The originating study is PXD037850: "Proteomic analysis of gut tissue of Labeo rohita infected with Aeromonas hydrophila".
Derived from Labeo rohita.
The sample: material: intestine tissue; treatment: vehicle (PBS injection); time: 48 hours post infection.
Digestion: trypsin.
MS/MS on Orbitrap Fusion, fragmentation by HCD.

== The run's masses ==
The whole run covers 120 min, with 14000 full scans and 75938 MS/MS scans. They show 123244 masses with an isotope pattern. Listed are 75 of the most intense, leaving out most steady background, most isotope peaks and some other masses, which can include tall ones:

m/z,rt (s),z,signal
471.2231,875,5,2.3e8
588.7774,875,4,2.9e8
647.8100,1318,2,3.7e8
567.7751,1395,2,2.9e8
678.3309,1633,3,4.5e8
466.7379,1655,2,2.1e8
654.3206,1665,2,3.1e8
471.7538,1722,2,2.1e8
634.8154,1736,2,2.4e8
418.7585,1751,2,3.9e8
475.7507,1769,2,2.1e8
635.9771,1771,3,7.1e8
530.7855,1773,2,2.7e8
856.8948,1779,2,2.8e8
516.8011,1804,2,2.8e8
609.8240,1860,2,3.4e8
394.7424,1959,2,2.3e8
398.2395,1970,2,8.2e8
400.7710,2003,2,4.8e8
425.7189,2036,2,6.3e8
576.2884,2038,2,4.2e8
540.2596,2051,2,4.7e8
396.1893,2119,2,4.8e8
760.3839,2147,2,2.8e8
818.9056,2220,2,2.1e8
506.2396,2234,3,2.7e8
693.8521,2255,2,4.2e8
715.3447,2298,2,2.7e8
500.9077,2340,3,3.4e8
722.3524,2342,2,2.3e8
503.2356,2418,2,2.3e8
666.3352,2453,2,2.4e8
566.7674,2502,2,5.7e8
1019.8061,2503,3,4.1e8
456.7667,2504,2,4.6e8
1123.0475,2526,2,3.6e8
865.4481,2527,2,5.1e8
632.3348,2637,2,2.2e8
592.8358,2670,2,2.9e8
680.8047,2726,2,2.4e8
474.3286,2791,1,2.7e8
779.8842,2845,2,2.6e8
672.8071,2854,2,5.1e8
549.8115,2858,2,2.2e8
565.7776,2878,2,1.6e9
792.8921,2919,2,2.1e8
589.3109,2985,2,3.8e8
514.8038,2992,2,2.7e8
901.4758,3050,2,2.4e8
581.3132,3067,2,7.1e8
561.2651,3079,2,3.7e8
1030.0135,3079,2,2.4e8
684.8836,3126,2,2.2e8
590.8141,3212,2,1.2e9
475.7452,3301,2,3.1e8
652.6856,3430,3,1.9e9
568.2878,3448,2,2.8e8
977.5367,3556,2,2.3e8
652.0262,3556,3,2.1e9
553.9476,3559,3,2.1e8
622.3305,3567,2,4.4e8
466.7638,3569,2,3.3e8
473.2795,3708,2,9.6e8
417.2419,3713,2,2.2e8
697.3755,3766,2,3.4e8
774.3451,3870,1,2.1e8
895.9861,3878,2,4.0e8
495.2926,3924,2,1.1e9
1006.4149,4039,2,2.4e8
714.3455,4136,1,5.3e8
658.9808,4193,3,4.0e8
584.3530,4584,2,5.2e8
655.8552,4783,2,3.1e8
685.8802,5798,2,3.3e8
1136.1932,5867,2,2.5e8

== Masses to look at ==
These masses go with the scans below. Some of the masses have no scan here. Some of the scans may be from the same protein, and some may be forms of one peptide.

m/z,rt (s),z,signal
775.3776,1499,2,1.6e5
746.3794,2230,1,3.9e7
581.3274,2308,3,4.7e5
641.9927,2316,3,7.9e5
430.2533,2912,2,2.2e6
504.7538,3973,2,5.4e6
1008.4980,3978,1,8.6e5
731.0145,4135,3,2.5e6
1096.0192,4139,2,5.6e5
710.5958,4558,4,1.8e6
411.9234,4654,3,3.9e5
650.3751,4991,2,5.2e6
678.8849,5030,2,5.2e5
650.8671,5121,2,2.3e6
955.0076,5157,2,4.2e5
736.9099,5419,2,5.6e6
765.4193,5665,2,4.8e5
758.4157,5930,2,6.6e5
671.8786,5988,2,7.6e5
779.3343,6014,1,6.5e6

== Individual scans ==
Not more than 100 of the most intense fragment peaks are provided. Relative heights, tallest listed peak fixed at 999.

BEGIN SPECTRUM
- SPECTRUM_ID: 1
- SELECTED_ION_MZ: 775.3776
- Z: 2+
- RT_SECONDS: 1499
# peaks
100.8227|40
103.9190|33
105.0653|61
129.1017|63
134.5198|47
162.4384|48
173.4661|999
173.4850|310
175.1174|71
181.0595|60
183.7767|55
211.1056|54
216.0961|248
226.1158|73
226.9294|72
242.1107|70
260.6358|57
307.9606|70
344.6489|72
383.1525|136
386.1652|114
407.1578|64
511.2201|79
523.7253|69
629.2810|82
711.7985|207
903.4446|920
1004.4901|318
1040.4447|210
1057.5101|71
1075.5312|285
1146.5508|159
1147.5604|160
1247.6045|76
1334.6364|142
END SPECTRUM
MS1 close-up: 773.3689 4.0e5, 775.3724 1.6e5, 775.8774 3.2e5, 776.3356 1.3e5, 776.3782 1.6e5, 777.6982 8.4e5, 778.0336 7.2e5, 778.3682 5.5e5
Fragment assignments: 175.1174 [y1 +R] | 903.4446 [y9] | 1004.4901 [y10 +T] | 1075.5312 [y11 +A] | 1247.6045 [y13 +TA] | 1334.6364 [y14 +S] | 216.0961 [b2 +SQ] | 1057.5101 [y11-H2O] | 386.1652 [b4-H2O] | 629.2810 [b7-H2O]
Best hit: SQSTAATPSSTSAPTR
Confidence in the match: 90%
Not ruled out: none close

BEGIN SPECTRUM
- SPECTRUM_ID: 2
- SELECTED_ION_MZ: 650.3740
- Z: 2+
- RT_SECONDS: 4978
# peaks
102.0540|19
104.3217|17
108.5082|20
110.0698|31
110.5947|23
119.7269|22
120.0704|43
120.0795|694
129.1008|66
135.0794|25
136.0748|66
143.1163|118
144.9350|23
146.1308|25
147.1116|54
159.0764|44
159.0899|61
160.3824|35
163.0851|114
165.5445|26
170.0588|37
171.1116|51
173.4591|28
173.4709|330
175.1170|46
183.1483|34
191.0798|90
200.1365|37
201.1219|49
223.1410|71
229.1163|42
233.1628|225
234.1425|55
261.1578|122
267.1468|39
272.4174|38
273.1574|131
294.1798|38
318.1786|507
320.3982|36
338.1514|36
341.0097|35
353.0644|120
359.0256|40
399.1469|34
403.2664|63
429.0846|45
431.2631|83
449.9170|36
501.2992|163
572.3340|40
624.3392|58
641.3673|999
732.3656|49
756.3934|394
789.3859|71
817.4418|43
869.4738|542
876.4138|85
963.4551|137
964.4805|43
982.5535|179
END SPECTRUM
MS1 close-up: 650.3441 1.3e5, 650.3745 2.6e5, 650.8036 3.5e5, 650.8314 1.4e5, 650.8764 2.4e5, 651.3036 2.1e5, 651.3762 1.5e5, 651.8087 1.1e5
Fragment assignments: 175.1170 [y1 +R] | 641.3673 [y6] | 756.3934 [y7 +D] | 869.4738 [y8 +I] | 982.5535 [y9 +I] | 171.1116 [b2 +GL] | 318.1786 [b3 +F] | 431.2631 [b4 +I] | 624.3392 [y6-NH3] | 143.1163 [a2] | 403.2664 [a4] | 201.1219 [internal-ID-CO] | 229.1163 [internal-ID] | 233.1628 [internal-LF-CO] | 261.1578 [internal-LF] | 120.0795 [immonium F]
Best hit: GLFIIDPNGVVR
Confidence in the match: 99%
Not ruled out: none close

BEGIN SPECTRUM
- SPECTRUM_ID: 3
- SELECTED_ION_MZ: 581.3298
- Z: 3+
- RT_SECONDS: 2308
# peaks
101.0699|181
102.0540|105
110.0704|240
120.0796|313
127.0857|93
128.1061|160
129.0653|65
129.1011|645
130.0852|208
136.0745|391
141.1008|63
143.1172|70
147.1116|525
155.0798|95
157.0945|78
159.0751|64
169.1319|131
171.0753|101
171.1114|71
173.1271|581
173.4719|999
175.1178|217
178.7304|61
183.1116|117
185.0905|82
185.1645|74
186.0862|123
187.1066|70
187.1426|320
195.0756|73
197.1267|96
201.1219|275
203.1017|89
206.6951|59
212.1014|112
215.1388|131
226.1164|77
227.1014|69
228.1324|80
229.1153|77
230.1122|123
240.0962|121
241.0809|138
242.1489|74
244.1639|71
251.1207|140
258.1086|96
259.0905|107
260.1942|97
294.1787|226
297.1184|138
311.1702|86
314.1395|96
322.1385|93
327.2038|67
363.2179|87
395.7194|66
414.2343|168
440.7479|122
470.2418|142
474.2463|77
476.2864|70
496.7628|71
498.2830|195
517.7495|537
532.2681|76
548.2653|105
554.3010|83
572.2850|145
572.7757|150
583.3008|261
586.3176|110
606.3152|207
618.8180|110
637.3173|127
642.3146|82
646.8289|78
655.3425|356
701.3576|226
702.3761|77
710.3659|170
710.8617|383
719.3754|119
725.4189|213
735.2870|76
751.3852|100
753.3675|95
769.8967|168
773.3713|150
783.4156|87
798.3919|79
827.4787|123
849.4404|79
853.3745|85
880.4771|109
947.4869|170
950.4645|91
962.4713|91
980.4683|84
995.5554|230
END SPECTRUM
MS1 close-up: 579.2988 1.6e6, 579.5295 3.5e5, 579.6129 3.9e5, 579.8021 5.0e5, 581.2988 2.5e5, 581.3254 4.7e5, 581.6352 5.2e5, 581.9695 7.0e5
Fragment assignments: none
Best hit: unassigned

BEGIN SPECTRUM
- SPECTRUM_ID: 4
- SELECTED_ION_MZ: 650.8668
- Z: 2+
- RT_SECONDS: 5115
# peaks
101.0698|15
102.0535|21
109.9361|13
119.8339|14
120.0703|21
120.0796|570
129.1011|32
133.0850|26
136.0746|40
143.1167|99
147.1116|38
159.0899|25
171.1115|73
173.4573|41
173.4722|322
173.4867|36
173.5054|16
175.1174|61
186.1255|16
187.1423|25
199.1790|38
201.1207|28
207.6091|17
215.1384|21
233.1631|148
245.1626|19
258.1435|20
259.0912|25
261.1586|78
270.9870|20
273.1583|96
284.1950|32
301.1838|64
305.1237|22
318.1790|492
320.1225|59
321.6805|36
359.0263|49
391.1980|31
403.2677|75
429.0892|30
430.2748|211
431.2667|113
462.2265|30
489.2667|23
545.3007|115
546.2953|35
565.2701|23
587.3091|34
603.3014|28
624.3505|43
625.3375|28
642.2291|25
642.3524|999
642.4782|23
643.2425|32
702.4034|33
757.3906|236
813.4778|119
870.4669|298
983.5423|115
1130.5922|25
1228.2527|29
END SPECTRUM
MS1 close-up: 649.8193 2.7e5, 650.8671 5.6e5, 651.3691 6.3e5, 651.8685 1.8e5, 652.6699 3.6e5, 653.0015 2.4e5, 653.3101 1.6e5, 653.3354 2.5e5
Compared with scan 2, the neutral mass is about 0.99 Da heavier. Recurring here: scan 2's b2, b3, b4 and y1. Moved by the same mass: scan 2's y6 to 642.3524, y8 to 870.4669, y9 to 983.5423.
Fragment assignments: 175.1174 [y1 +R] | 430.2748 [y4 +GVV] | 545.3007 [y5 +N(deam)] | 642.3524 [y6 +P] | 321.6805 [y6 2+] | 870.4669 [y8 +ID] | 983.5423 [y9 +I] | 171.1115 [b2 +GL] | 318.1790 [b3 +F] | 431.2667 [b4 +I] | 143.1167 [a2] | 403.2677 [a4] | 233.1631 [internal-LF-CO] | 261.1586 [internal-LF] | 489.2667 [internal-FIID] | 120.0796 [immonium F]
Best hit: GLFIIDPN(deam)GVVR
Confidence in the match: 99%
Not ruled out: none close

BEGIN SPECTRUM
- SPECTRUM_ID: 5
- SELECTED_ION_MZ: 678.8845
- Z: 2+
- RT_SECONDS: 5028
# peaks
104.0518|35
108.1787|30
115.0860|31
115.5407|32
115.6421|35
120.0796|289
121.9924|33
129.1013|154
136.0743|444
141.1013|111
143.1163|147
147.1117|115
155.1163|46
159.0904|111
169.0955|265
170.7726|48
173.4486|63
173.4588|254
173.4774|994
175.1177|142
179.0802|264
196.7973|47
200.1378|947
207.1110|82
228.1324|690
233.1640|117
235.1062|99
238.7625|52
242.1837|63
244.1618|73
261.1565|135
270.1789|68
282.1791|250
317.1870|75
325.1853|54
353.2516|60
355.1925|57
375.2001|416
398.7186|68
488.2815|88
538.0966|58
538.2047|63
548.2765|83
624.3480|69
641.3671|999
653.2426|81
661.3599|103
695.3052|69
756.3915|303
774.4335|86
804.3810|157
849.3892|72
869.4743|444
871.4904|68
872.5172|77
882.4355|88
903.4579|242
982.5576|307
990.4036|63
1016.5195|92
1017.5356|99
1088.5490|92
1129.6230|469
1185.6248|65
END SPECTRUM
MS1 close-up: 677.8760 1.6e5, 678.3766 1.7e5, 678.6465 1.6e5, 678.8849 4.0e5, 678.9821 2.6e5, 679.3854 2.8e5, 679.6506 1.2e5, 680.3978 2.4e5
Against scan 2, this peptide measures about 57.02 Da heavier. Shared peaks include that scan's y1, y6, y7, y8 and y9. Shifted by that mass: that scan's b2 to 228.1324, b3 to 375.2001, b4 to 488.2815.
Fragment assignments: 175.1177 [y1 +R] | 641.3671 [y6] | 756.3915 [y7 +D] | 869.4743 [y8 +I] | 982.5576 [y9 +I] | 1129.6230 [y10 +F] | 228.1324 [b2 +(cam)-GL] | 375.2001 [b3 +F] | 488.2815 [b4 +I] | 200.1378 [a2] | 233.1640 [internal-LF-CO] | 261.1565 [internal-LF] | 120.0796 [immonium F]
Best hit: (cam)-GLFIIDPNGVVR
Confidence in the match: 70%
Not ruled out: none close

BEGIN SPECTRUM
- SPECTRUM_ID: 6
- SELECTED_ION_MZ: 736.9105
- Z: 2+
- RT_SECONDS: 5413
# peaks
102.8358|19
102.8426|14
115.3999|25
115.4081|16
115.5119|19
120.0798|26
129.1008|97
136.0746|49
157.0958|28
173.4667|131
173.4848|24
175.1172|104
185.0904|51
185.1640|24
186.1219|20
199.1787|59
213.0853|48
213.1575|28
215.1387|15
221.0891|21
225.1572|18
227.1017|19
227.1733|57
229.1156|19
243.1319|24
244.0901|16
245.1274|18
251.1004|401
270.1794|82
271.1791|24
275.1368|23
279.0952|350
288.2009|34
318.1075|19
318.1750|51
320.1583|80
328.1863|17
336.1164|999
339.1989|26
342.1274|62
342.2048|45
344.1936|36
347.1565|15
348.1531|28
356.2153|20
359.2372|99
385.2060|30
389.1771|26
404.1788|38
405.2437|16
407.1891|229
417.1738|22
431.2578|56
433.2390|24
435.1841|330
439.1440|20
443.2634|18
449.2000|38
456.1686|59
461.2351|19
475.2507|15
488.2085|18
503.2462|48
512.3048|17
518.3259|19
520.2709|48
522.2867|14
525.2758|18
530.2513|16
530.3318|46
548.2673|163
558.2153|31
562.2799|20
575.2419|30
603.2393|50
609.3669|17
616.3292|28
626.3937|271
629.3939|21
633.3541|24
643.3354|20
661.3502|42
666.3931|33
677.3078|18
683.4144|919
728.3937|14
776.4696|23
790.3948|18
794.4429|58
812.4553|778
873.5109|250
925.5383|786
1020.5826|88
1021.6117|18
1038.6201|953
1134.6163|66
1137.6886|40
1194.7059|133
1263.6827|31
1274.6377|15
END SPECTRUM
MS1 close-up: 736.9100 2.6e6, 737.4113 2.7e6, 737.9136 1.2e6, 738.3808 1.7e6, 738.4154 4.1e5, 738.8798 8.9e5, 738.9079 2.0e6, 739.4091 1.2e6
Fragment assignments: 175.1172 [y1 +R] | 288.2009 [y2 +L] | 359.2372 [y3 +A] | 626.3937 [y6 +PGI] | 683.4144 [y7 +G] | 812.4553 [y8 +E] | 925.5383 [y9 +L] | 1038.6201 [y10 +L] | 1137.6886 [y11 +V] | 1194.7059 [y12 +G] | 279.0952 [b2 +DY] | 336.1164 [b3 +G] | 435.1841 [b4 +V] | 548.2673 [b5 +L] | 661.3502 [b6 +L] | 790.3948 [b7 +E] | 609.3669 [y6-NH3] | 666.3931 [y7-NH3] | 794.4429 [y8-H2O] | 318.1075 [b3-H2O] | 417.1738 [b4-H2O] | 530.2513 [b5-H2O] | 643.3354 [b6-H2O] | 251.1004 [a2] | 407.1891 [a4] | 520.2709 [a5] | 633.3541 [a6] | 728.3937 [precursor-NH3 2+] | 129.1008 [internal-GV-CO] | 157.0958 [internal-GV] | 185.1640 [internal-VL-CO] | 199.1787 [internal-LL-CO] | 213.1575 [internal-VL] | 215.1387 [internal-LE-CO] | 221.0891 [internal-YG] | 227.1733 [internal-LL] | 243.1319 [internal-LE] | 270.1794 [internal-GVL] | 320.1583 [internal-YGV] | 339.1989 [internal-PGIA] | 356.2153 [internal-LLE] | 433.2390 [internal-YGVL] | 136.0746 [immonium Y]
Best hit: DYGVLLEGPGIALR
Confidence in the match: 99%
Not ruled out: none close

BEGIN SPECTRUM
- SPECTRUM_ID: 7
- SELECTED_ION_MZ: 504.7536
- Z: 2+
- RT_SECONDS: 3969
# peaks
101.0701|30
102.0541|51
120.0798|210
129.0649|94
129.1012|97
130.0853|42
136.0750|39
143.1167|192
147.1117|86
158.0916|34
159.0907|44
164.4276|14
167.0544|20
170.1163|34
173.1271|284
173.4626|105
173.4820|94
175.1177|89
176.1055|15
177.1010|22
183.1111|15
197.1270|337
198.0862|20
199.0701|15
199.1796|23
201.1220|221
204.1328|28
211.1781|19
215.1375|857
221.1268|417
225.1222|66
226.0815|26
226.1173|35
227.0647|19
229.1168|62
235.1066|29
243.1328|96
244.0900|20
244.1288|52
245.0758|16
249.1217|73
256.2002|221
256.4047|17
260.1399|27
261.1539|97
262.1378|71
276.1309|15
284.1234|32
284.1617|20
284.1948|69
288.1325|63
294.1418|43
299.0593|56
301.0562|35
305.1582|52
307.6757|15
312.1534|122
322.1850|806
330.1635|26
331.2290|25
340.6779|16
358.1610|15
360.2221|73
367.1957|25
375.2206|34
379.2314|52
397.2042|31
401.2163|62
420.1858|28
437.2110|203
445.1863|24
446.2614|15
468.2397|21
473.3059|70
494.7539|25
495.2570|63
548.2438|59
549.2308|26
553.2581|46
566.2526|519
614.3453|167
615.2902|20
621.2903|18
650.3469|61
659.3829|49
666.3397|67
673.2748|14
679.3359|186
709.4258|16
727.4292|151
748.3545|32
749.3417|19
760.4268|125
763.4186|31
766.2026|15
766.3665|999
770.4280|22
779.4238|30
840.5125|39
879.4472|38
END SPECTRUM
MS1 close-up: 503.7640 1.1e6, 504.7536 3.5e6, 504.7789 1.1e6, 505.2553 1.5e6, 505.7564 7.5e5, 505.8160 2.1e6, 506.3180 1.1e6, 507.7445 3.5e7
Fragment assignments: 175.1177 [y1 +R] | 322.1850 [y2 +F] | 437.2110 [y3 +D] | 566.2526 [y4 +E] | 679.3359 [y5 +L] | 766.3665 [y6 +S] | 879.4472 [y7 +I] | 243.1328 [b2 +EI] | 330.1635 [b3 +S] | 158.0916 [y1-NH3] | 305.1582 [y2-NH3] | 420.1858 [y3-NH3] | 548.2438 [y4-H2O] | 549.2308 [y4-NH3] | 748.3545 [y6-H2O] | 749.3417 [y6-NH3] | 225.1222 [b2-H2O] | 312.1534 [b3-H2O] | 102.0541 [a1] | 215.1375 [a2] | 173.1271 [internal-IS-CO] | 183.1111 [internal-IS-H2O] | 201.1220 [internal-IS] | 227.0647 [internal-ED-H2O] | 245.0758 [internal-ED] | 358.1610 [internal-LED] | 445.1863 [internal-SLED] | 120.0798 [immonium F]
Best hit: EISLEDFR
Confidence in the match: 99%
Not ruled out: none close

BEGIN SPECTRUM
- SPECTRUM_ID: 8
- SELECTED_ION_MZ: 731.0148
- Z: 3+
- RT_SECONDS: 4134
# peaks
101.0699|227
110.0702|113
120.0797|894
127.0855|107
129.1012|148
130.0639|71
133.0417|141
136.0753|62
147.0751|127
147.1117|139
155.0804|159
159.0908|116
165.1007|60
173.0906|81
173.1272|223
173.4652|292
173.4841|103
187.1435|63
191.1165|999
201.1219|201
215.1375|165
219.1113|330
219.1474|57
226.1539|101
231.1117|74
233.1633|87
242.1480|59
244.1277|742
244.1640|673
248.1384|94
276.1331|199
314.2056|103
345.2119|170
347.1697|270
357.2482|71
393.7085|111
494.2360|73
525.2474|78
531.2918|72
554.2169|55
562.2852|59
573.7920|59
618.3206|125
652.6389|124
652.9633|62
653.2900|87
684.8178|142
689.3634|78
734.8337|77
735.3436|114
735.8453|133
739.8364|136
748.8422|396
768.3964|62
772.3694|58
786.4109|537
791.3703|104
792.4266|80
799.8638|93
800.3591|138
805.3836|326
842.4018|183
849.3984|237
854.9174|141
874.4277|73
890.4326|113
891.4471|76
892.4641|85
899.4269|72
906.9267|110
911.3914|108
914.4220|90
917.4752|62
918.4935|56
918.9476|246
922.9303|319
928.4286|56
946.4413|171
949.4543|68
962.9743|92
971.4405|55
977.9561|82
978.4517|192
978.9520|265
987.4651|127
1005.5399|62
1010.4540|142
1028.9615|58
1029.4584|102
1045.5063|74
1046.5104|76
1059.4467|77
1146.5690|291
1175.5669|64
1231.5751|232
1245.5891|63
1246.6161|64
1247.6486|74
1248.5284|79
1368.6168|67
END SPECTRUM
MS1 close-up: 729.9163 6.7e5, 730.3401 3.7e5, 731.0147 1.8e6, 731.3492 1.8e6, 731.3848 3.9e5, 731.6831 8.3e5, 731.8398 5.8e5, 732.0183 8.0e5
Fragment assignments: 147.1117 [y1 +K] | 244.1640 [y2 +P] | 345.2119 [y3 +T] | 531.2918 [y4 +W] | 618.3206 [y5 +S] | 689.3634 [y6 +A] | 786.4109 [y7 +P] | 393.7085 [y7 2+] | 946.4413 [y8 +C(cam)] | 1045.5063 [y9 +V] | 1231.5751 [y11 +GE] | 1368.6168 [y12 +H] | 684.8178 [y12 2+] | 735.3436 [y13 2+ +T] | 799.8638 [y14 2+ +E] | 849.3984 [y15 2+ +V] | 922.9303 [y16 2+ +F] | 219.1113 [b2 +AF] | 347.1697 [b3 +Q] | 494.2360 [b4 +F] | 1245.5891 [b11] | 129.1012 [y1-H2O] | 226.1539 [y2-H2O] | 768.3964 [y7-H2O] | 928.4286 [y8-H2O] | 914.4220 [y16-NH3 2+] | 977.9561 [y17-H2O 2+] | 978.4517 [y17-NH3 2+] | 805.3836 [b7-H2O] | 191.1165 [a2] | 248.1384 [internal-FQ-CO] | 276.1331 [internal-FQ] | 101.0699 [immonium Q] | 110.0702 [immonium H] | 120.0797 [immonium F] | 133.0417 [immonium C(cam)] | 159.0908 [immonium W] | 735.8453 [y13 2+ M+1] | 800.3591 [y14 2+ M+1] | 978.9520 [y17-NH3 2+ M+1] | 1046.5104 [y9 M+1]
Best hit: AFQFVETHGEVC(cam)PASWTPK
Confidence in the match: 99%
Not ruled out: none close

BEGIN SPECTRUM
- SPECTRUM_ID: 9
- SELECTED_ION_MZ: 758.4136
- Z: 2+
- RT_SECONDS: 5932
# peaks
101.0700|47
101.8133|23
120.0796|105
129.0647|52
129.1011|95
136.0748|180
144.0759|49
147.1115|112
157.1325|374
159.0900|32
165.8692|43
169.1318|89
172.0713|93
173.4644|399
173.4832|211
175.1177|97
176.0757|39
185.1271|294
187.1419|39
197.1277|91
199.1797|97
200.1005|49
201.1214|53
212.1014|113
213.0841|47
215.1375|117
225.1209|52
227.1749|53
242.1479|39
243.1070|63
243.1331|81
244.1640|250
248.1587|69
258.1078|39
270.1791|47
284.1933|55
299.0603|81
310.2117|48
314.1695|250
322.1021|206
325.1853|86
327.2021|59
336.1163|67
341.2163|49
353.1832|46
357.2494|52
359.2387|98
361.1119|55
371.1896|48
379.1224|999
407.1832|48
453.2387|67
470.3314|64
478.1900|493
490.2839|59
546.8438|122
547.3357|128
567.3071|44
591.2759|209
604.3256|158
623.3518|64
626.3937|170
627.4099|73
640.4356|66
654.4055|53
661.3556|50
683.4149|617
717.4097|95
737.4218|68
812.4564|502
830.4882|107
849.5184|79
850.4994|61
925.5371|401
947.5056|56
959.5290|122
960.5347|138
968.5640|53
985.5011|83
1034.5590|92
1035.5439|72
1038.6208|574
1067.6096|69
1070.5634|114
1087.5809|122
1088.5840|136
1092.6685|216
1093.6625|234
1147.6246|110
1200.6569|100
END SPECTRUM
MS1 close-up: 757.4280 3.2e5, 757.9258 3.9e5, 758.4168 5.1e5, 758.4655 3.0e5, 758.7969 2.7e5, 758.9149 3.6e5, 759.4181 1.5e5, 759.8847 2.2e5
Against scan 6, this peptide measures about 43.01 Da heavier. Recurring here: scan 6's y1, y3, y6, y7, y8, y9 and y10. Shifted by that mass: that scan's b2 to 322.1021, b3 to 379.1224, b4 to 478.1900, b5 to 591.2759.
Fragment assignments: 175.1177 [y1 +R] | 359.2387 [y3 +AL] | 626.3937 [y6 +PGI] | 683.4149 [y7 +G] | 812.4564 [y8 +E] | 925.5371 [y9 +L] | 1038.6208 [y10 +L] | 322.1021 [b2 +(carb)-DY] | 379.1224 [b3 +G] | 478.1900 [b4 +V] | 591.2759 [b5 +L] | 361.1119 [b3-H2O] | 212.1014 [internal-GPG] | 242.1479 [internal-GIA] | 270.1791 [internal-GVL] | 325.1853 [internal-GPGI] | 136.0748 [immonium Y]
Best hit: (carb)-DYGVLLEGPGIALR
Confidence in the match: 85%
Not ruled out: none close

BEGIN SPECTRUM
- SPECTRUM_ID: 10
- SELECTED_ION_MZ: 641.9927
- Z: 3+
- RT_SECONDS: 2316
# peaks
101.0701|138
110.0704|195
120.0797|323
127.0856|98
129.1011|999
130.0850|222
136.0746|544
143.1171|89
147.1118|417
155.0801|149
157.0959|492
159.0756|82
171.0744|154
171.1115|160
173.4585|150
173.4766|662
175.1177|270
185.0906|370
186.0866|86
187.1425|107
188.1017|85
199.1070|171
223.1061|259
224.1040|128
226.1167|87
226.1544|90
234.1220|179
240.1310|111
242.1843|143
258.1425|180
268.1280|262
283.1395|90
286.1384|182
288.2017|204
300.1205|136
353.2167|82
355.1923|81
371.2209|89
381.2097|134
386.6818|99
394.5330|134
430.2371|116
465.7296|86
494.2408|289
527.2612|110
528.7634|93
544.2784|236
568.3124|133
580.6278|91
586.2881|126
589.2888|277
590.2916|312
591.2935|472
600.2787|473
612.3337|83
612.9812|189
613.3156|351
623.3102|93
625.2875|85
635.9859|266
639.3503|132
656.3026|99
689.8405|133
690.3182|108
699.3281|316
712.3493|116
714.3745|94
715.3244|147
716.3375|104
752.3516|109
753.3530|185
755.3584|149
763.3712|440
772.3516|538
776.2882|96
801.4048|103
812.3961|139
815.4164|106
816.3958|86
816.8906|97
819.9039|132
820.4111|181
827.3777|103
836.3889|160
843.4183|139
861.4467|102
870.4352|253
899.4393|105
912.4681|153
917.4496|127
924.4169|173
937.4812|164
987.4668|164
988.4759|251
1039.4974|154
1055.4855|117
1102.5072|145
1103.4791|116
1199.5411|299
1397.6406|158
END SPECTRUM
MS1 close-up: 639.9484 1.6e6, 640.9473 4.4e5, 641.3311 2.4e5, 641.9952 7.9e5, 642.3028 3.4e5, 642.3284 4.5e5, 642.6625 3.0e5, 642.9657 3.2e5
Fragment assignments: 147.1118 [y1 +K] | 586.2881 [y4 +YFE] | 715.3244 [y5 +E] | 843.4183 [y6 +K] | 465.7296 [y7 2+ +S] | 987.4668 [y8 +G] | 494.2408 [y8 2+] | 1102.5072 [y9 +D] | 1199.5411 [y10 +P] | 600.2787 [y10 2+] | 1397.6406 [y12 +PT] | 699.3281 [y12 2+] | 763.3712 [y13 2+ +K] | 819.9039 [y14 2+ +I] | 870.4352 [y15 2+ +T] | 580.6278 [y15 3+] | 612.9812 [y16 3+ +P] | 185.0906 [b2 +SP] | 286.1384 [b3 +T] | 937.4812 [b9] | 129.1011 [y1-H2O] | 130.0850 [y1-NH3] | 690.3182 [y12-H2O 2+] | 861.4467 [y15-H2O 2+] | 268.1280 [b3-H2O] | 381.2097 [b4-H2O] | 816.3958 [b15-NH3 2+] | 157.0959 [a2] | 258.1425 [a3] | 635.9859 [precursor-H2O 3+] | 120.0797 [immonium F] | 136.0746 [immonium Y] | 613.3156 [y16 3+ M+1] | 816.8906 [b15-NH3 2+ M+1] | 820.4111 [y14 2+ M+1]
Best hit: SPTIKPTPDGSKEYFEK
Confidence in the match: 99%
Not ruled out: none close

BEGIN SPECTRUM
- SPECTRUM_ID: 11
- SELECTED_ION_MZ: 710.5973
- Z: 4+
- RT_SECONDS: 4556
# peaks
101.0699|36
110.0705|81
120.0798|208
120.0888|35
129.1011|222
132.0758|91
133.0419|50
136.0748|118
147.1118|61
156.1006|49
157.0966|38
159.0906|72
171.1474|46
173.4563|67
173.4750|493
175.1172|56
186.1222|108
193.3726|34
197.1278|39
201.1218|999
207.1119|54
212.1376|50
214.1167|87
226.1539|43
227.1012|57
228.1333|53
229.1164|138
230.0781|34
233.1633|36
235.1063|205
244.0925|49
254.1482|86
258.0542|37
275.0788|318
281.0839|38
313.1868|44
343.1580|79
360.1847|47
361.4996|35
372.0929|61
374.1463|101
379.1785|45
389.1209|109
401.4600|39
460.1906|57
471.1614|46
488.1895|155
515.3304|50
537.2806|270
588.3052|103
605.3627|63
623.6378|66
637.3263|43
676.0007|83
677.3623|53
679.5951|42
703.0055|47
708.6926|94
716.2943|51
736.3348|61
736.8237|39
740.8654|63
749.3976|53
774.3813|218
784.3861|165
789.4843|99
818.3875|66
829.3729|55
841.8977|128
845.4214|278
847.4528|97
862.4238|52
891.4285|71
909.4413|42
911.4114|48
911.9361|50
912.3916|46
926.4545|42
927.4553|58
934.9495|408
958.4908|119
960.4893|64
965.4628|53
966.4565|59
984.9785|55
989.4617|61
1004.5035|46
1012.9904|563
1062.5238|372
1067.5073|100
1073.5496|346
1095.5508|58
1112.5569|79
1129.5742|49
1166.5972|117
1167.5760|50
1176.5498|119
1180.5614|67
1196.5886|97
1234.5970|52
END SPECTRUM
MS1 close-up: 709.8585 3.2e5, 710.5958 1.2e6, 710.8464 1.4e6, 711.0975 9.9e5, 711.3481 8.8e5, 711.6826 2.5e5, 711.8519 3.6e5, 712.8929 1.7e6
Fragment assignments: 175.1172 [y1 +R] | 588.3052 [y5] | 774.3813 [y6 +W] | 845.4214 [y7 +A] | 958.4908 [y8 +L] | 1095.5508 [y9 +H] | 740.8654 [y12 2+ +HFT] | 784.3861 [y13 2+ +S] | 841.8977 [y14 2+ +D] | 891.4285 [y15 2+ +V] | 934.9495 [y16 2+ +S] | 623.6378 [y16 3+] | 1012.9904 [y18 2+ +GV] | 1062.5238 [y19 2+ +V] | 708.6926 [y19 3+] | 229.1164 [b2 +DI] | 343.1580 [b3 +N] | 716.2943 [b6 +C(cam)NV] | 379.1785 [y6-NH3 2+] | 989.4617 [b18-NH3 2+] | 201.1218 [a2] | 129.1011 [internal-VG-CO] | 157.0966 [internal-VG] | 186.1222 [internal-NV-CO] | 214.1167 [internal-NV] | 228.1333 [internal-IN] | 275.0788 [internal-NC(cam)] | 313.1868 [internal-NVV] | 374.1463 [internal-C(cam)NV] | 389.1209 [internal-NC(cam)N] | 488.1895 [internal-NC(cam)NV] | 110.0705 [immonium H] | 120.0798 [immonium F] | 133.0419 [immonium C(cam)] | 159.0906 [immonium W]
Best hit: DINC(cam)NVVGVSVDSHFTHLAWTNTPR
Confidence in the match: 99%
Not ruled out: none close

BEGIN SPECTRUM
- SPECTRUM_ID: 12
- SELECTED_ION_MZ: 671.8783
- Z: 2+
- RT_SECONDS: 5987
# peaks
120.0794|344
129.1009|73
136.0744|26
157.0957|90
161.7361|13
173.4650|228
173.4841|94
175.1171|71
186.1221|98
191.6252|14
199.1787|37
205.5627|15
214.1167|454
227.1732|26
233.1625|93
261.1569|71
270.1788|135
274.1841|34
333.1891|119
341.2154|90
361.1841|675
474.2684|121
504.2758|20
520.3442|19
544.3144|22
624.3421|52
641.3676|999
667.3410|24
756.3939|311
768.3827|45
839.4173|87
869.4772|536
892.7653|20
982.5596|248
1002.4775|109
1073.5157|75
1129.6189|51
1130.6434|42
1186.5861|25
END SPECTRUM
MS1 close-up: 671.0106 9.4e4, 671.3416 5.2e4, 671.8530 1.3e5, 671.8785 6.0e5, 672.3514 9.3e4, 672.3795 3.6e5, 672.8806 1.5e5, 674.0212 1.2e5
Compared with scan 2, the neutral mass is about 43.01 Da heavier. Recurring here: scan 2's y1, y6, y7, y8 and y9. Moved by the same mass: scan 2's b2 to 214.1167, b3 to 361.1841, b4 to 474.2684.
Fragment assignments: 175.1171 [y1 +R] | 274.1841 [y2 +V] | 544.3144 [y5 +NGV] | 641.3676 [y6 +P] | 756.3939 [y7 +D] | 869.4772 [y8 +I] | 982.5596 [y9 +I] | 1129.6189 [y10 +F] | 214.1167 [b2 +(carb)-GL] | 361.1841 [b3 +F] | 474.2684 [b4 +I] | 624.3421 [y6-NH3] | 186.1221 [a2] | 333.1891 [a3] | 129.1009 [internal-GV-CO] | 157.0957 [internal-GV] | 199.1787 [internal-II-CO] | 227.1732 [internal-II] | 233.1625 [internal-LF-CO] | 261.1569 [internal-LF] | 120.0794 [immonium F]
Best hit: (carb)-GLFIIDPNGVVR
Confidence in the match: 90%
Not ruled out: none close

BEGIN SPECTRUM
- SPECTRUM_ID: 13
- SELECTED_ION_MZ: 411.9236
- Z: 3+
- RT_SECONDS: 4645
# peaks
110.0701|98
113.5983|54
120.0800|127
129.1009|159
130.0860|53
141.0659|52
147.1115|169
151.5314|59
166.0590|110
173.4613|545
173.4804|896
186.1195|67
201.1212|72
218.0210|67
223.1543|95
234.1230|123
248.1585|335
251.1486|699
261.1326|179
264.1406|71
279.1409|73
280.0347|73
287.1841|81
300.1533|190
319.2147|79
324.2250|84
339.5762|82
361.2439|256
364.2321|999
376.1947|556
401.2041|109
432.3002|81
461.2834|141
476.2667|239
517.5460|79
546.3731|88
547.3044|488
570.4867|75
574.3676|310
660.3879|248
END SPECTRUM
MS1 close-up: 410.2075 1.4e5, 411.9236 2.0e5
Fragment assignments: 147.1115 [y1 +K] | 248.1585 [y2 +T] | 361.2439 [y3 +L] | 476.2667 [y4 +D] | 547.3044 [y5 +A] | 660.3879 [y6 +L] | 251.1486 [b2 +IH] | 364.2321 [b3 +I] | 461.2834 [b4 +P] | 574.3676 [b5 +L] | 129.1009 [y1-H2O] | 130.0860 [y1-NH3] | 223.1543 [a2] | 546.3731 [a5] | 300.1533 [internal-LAD] | 324.2250 [internal-IPL] | 110.0701 [immonium H]
Best hit: IHIPLLADLTK
Confidence in the match: 99%
Not ruled out: none close

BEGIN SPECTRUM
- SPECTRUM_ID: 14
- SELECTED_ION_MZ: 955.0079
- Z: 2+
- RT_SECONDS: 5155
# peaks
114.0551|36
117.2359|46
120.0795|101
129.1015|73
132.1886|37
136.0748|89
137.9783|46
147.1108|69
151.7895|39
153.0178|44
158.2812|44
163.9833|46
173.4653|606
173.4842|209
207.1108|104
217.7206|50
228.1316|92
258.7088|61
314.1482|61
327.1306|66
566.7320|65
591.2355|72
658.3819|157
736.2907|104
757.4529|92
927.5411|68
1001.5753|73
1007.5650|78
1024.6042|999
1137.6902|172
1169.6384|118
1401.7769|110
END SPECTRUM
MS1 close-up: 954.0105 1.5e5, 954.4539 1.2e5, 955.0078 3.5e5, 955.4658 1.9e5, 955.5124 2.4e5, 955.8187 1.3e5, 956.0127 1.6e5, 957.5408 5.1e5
Fragment assignments: 147.1108 [y1 +K] | 658.3819 [y6] | 757.4529 [y7 +V] | 1024.6042 [y10 +PGI] | 1137.6902 [y11 +L] | 129.1015 [y1-H2O] | 591.2355 [b6-H2O] | 207.1108 [a2] | 228.1316 [internal-LN] | 136.0748 [immonium Y]
Best hit: AYDGTTYLPGIVGLNNIK
Confidence in the match: 90%
Not ruled out: none close

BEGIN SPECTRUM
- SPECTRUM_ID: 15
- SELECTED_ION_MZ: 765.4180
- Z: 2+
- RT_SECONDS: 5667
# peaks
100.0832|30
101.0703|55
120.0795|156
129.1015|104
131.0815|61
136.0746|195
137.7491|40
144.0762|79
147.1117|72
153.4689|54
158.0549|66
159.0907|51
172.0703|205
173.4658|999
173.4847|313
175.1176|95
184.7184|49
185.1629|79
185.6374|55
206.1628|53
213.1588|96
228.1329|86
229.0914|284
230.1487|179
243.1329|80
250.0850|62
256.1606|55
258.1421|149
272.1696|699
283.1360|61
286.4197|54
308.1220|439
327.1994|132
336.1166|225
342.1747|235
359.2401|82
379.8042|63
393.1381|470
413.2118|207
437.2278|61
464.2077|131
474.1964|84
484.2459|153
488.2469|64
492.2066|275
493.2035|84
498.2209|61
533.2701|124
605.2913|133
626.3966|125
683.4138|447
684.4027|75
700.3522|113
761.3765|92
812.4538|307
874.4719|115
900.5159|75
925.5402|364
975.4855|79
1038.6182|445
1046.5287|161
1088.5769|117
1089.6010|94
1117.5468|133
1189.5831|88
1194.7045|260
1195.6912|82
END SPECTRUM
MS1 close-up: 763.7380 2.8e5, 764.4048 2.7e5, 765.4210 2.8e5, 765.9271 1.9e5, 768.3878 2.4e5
Compared with scan 6, this peptide measures about 57.02 Da heavier. The peaks in common include that scan's y1, y3, y6, y7, y8, y9, y10 and y12. Moved by the same mass: that scan's b2 to 336.1166, b3 to 393.1381, b4 to 492.2066, b5 to 605.2913.
Fragment assignments: 175.1176 [y1 +R] | 359.2401 [y3 +AL] | 626.3966 [y6 +PGI] | 683.4138 [y7 +G] | 812.4538 [y8 +E] | 925.5402 [y9 +L] | 1038.6182 [y10 +L] | 1194.7045 [y12 +GV] | 336.1166 [b2 +(cam)-DY] | 393.1381 [b3 +G] | 492.2066 [b4 +V] | 605.2913 [b5 +L] | 474.1964 [b4-H2O] | 700.3522 [b6-H2O] | 308.1220 [a2] | 464.2077 [a4] | 136.0746 [immonium Y]
Best hit: (cam)-DYGVLLEGPGIALR
Confidence in the match: 55%
Not ruled out: D(cam)YGVLLEGPGIALR - 15%
The site of the modification is ambiguous.

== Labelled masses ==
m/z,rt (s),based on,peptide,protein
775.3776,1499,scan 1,SQSTAATPSSTSAPTR,Proteasomal ubiquitin receptor ADRM1 (A0ABQ8LHD9)
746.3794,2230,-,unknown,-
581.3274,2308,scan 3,unknown,-
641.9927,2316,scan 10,SPTIKPTPDGSKEYFEK,"Thioredoxin-dependent peroxide reductase, mitochondrial (A0ABQ8M5B2)"
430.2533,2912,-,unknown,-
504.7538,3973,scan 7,EISLEDFR,"Thioredoxin-dependent peroxide reductase, mitochondrial (A0ABQ8M5B2)"
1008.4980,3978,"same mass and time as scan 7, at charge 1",EISLEDFR,"Thioredoxin-dependent peroxide reductase, mitochondrial (A0ABQ8M5B2)"
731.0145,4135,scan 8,AFQFVETHGEVC(cam)PASWTPK,"Thioredoxin-dependent peroxide reductase, mitochondrial (A0ABQ8M5B2)"
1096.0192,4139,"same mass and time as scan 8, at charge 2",AFQFVETHGEVC(cam)PASWTPK,"Thioredoxin-dependent peroxide reductase, mitochondrial (A0ABQ8M5B2)"
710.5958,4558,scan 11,DINC(cam)NVVGVSVDSHFTHLAWTNTPR,"Thioredoxin-dependent peroxide reductase, mitochondrial (A0ABQ8M5B2)"
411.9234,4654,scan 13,IHIPLLADLTK,"Thioredoxin-dependent peroxide reductase, mitochondrial (A0ABQ8M5B2)"
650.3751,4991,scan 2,GLFIIDPNGVVR,"Thioredoxin-dependent peroxide reductase, mitochondrial (A0ABQ8M5B2)"
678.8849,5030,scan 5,(cam)-GLFIIDPNGVVR (uncertain),"Thioredoxin-dependent peroxide reductase, mitochondrial (A0ABQ8M5B2), if the peptide is right"
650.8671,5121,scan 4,GLFIIDPN(deam)GVVR,"Thioredoxin-dependent peroxide reductase, mitochondrial (A0ABQ8M5B2)"
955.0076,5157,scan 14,AYDGTTYLPGIVGLNNIK,Ubiquitin carboxyl-terminal hydrolase 39 (A0A498N859)
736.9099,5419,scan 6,DYGVLLEGPGIALR,"Thioredoxin-dependent peroxide reductase, mitochondrial (A0ABQ8M5B2)"
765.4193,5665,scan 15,(cam)-DYGVLLEGPGIALR (uncertain),"Thioredoxin-dependent peroxide reductase, mitochondrial (A0ABQ8M5B2), if the peptide is right"
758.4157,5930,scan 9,(carb)-DYGVLLEGPGIALR,"Thioredoxin-dependent peroxide reductase, mitochondrial (A0ABQ8M5B2)"
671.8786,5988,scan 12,(carb)-GLFIIDPNGVVR,"Thioredoxin-dependent peroxide reductase, mitochondrial (A0ABQ8M5B2)"
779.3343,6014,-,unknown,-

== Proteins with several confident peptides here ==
- Scans 2, 4, 6, 7, 8, 9, 10, 11, 12 and 13: 7 peptides of Thioredoxin-dependent peroxide reductase, mitochondrial (H4Q32_009123, A0ABQ8M5B2). These scans cover residues 94-101, 134-158, 166-176, 181-206 and 228-263 of its 265 residues. Scans 5 and 15 may belong here too.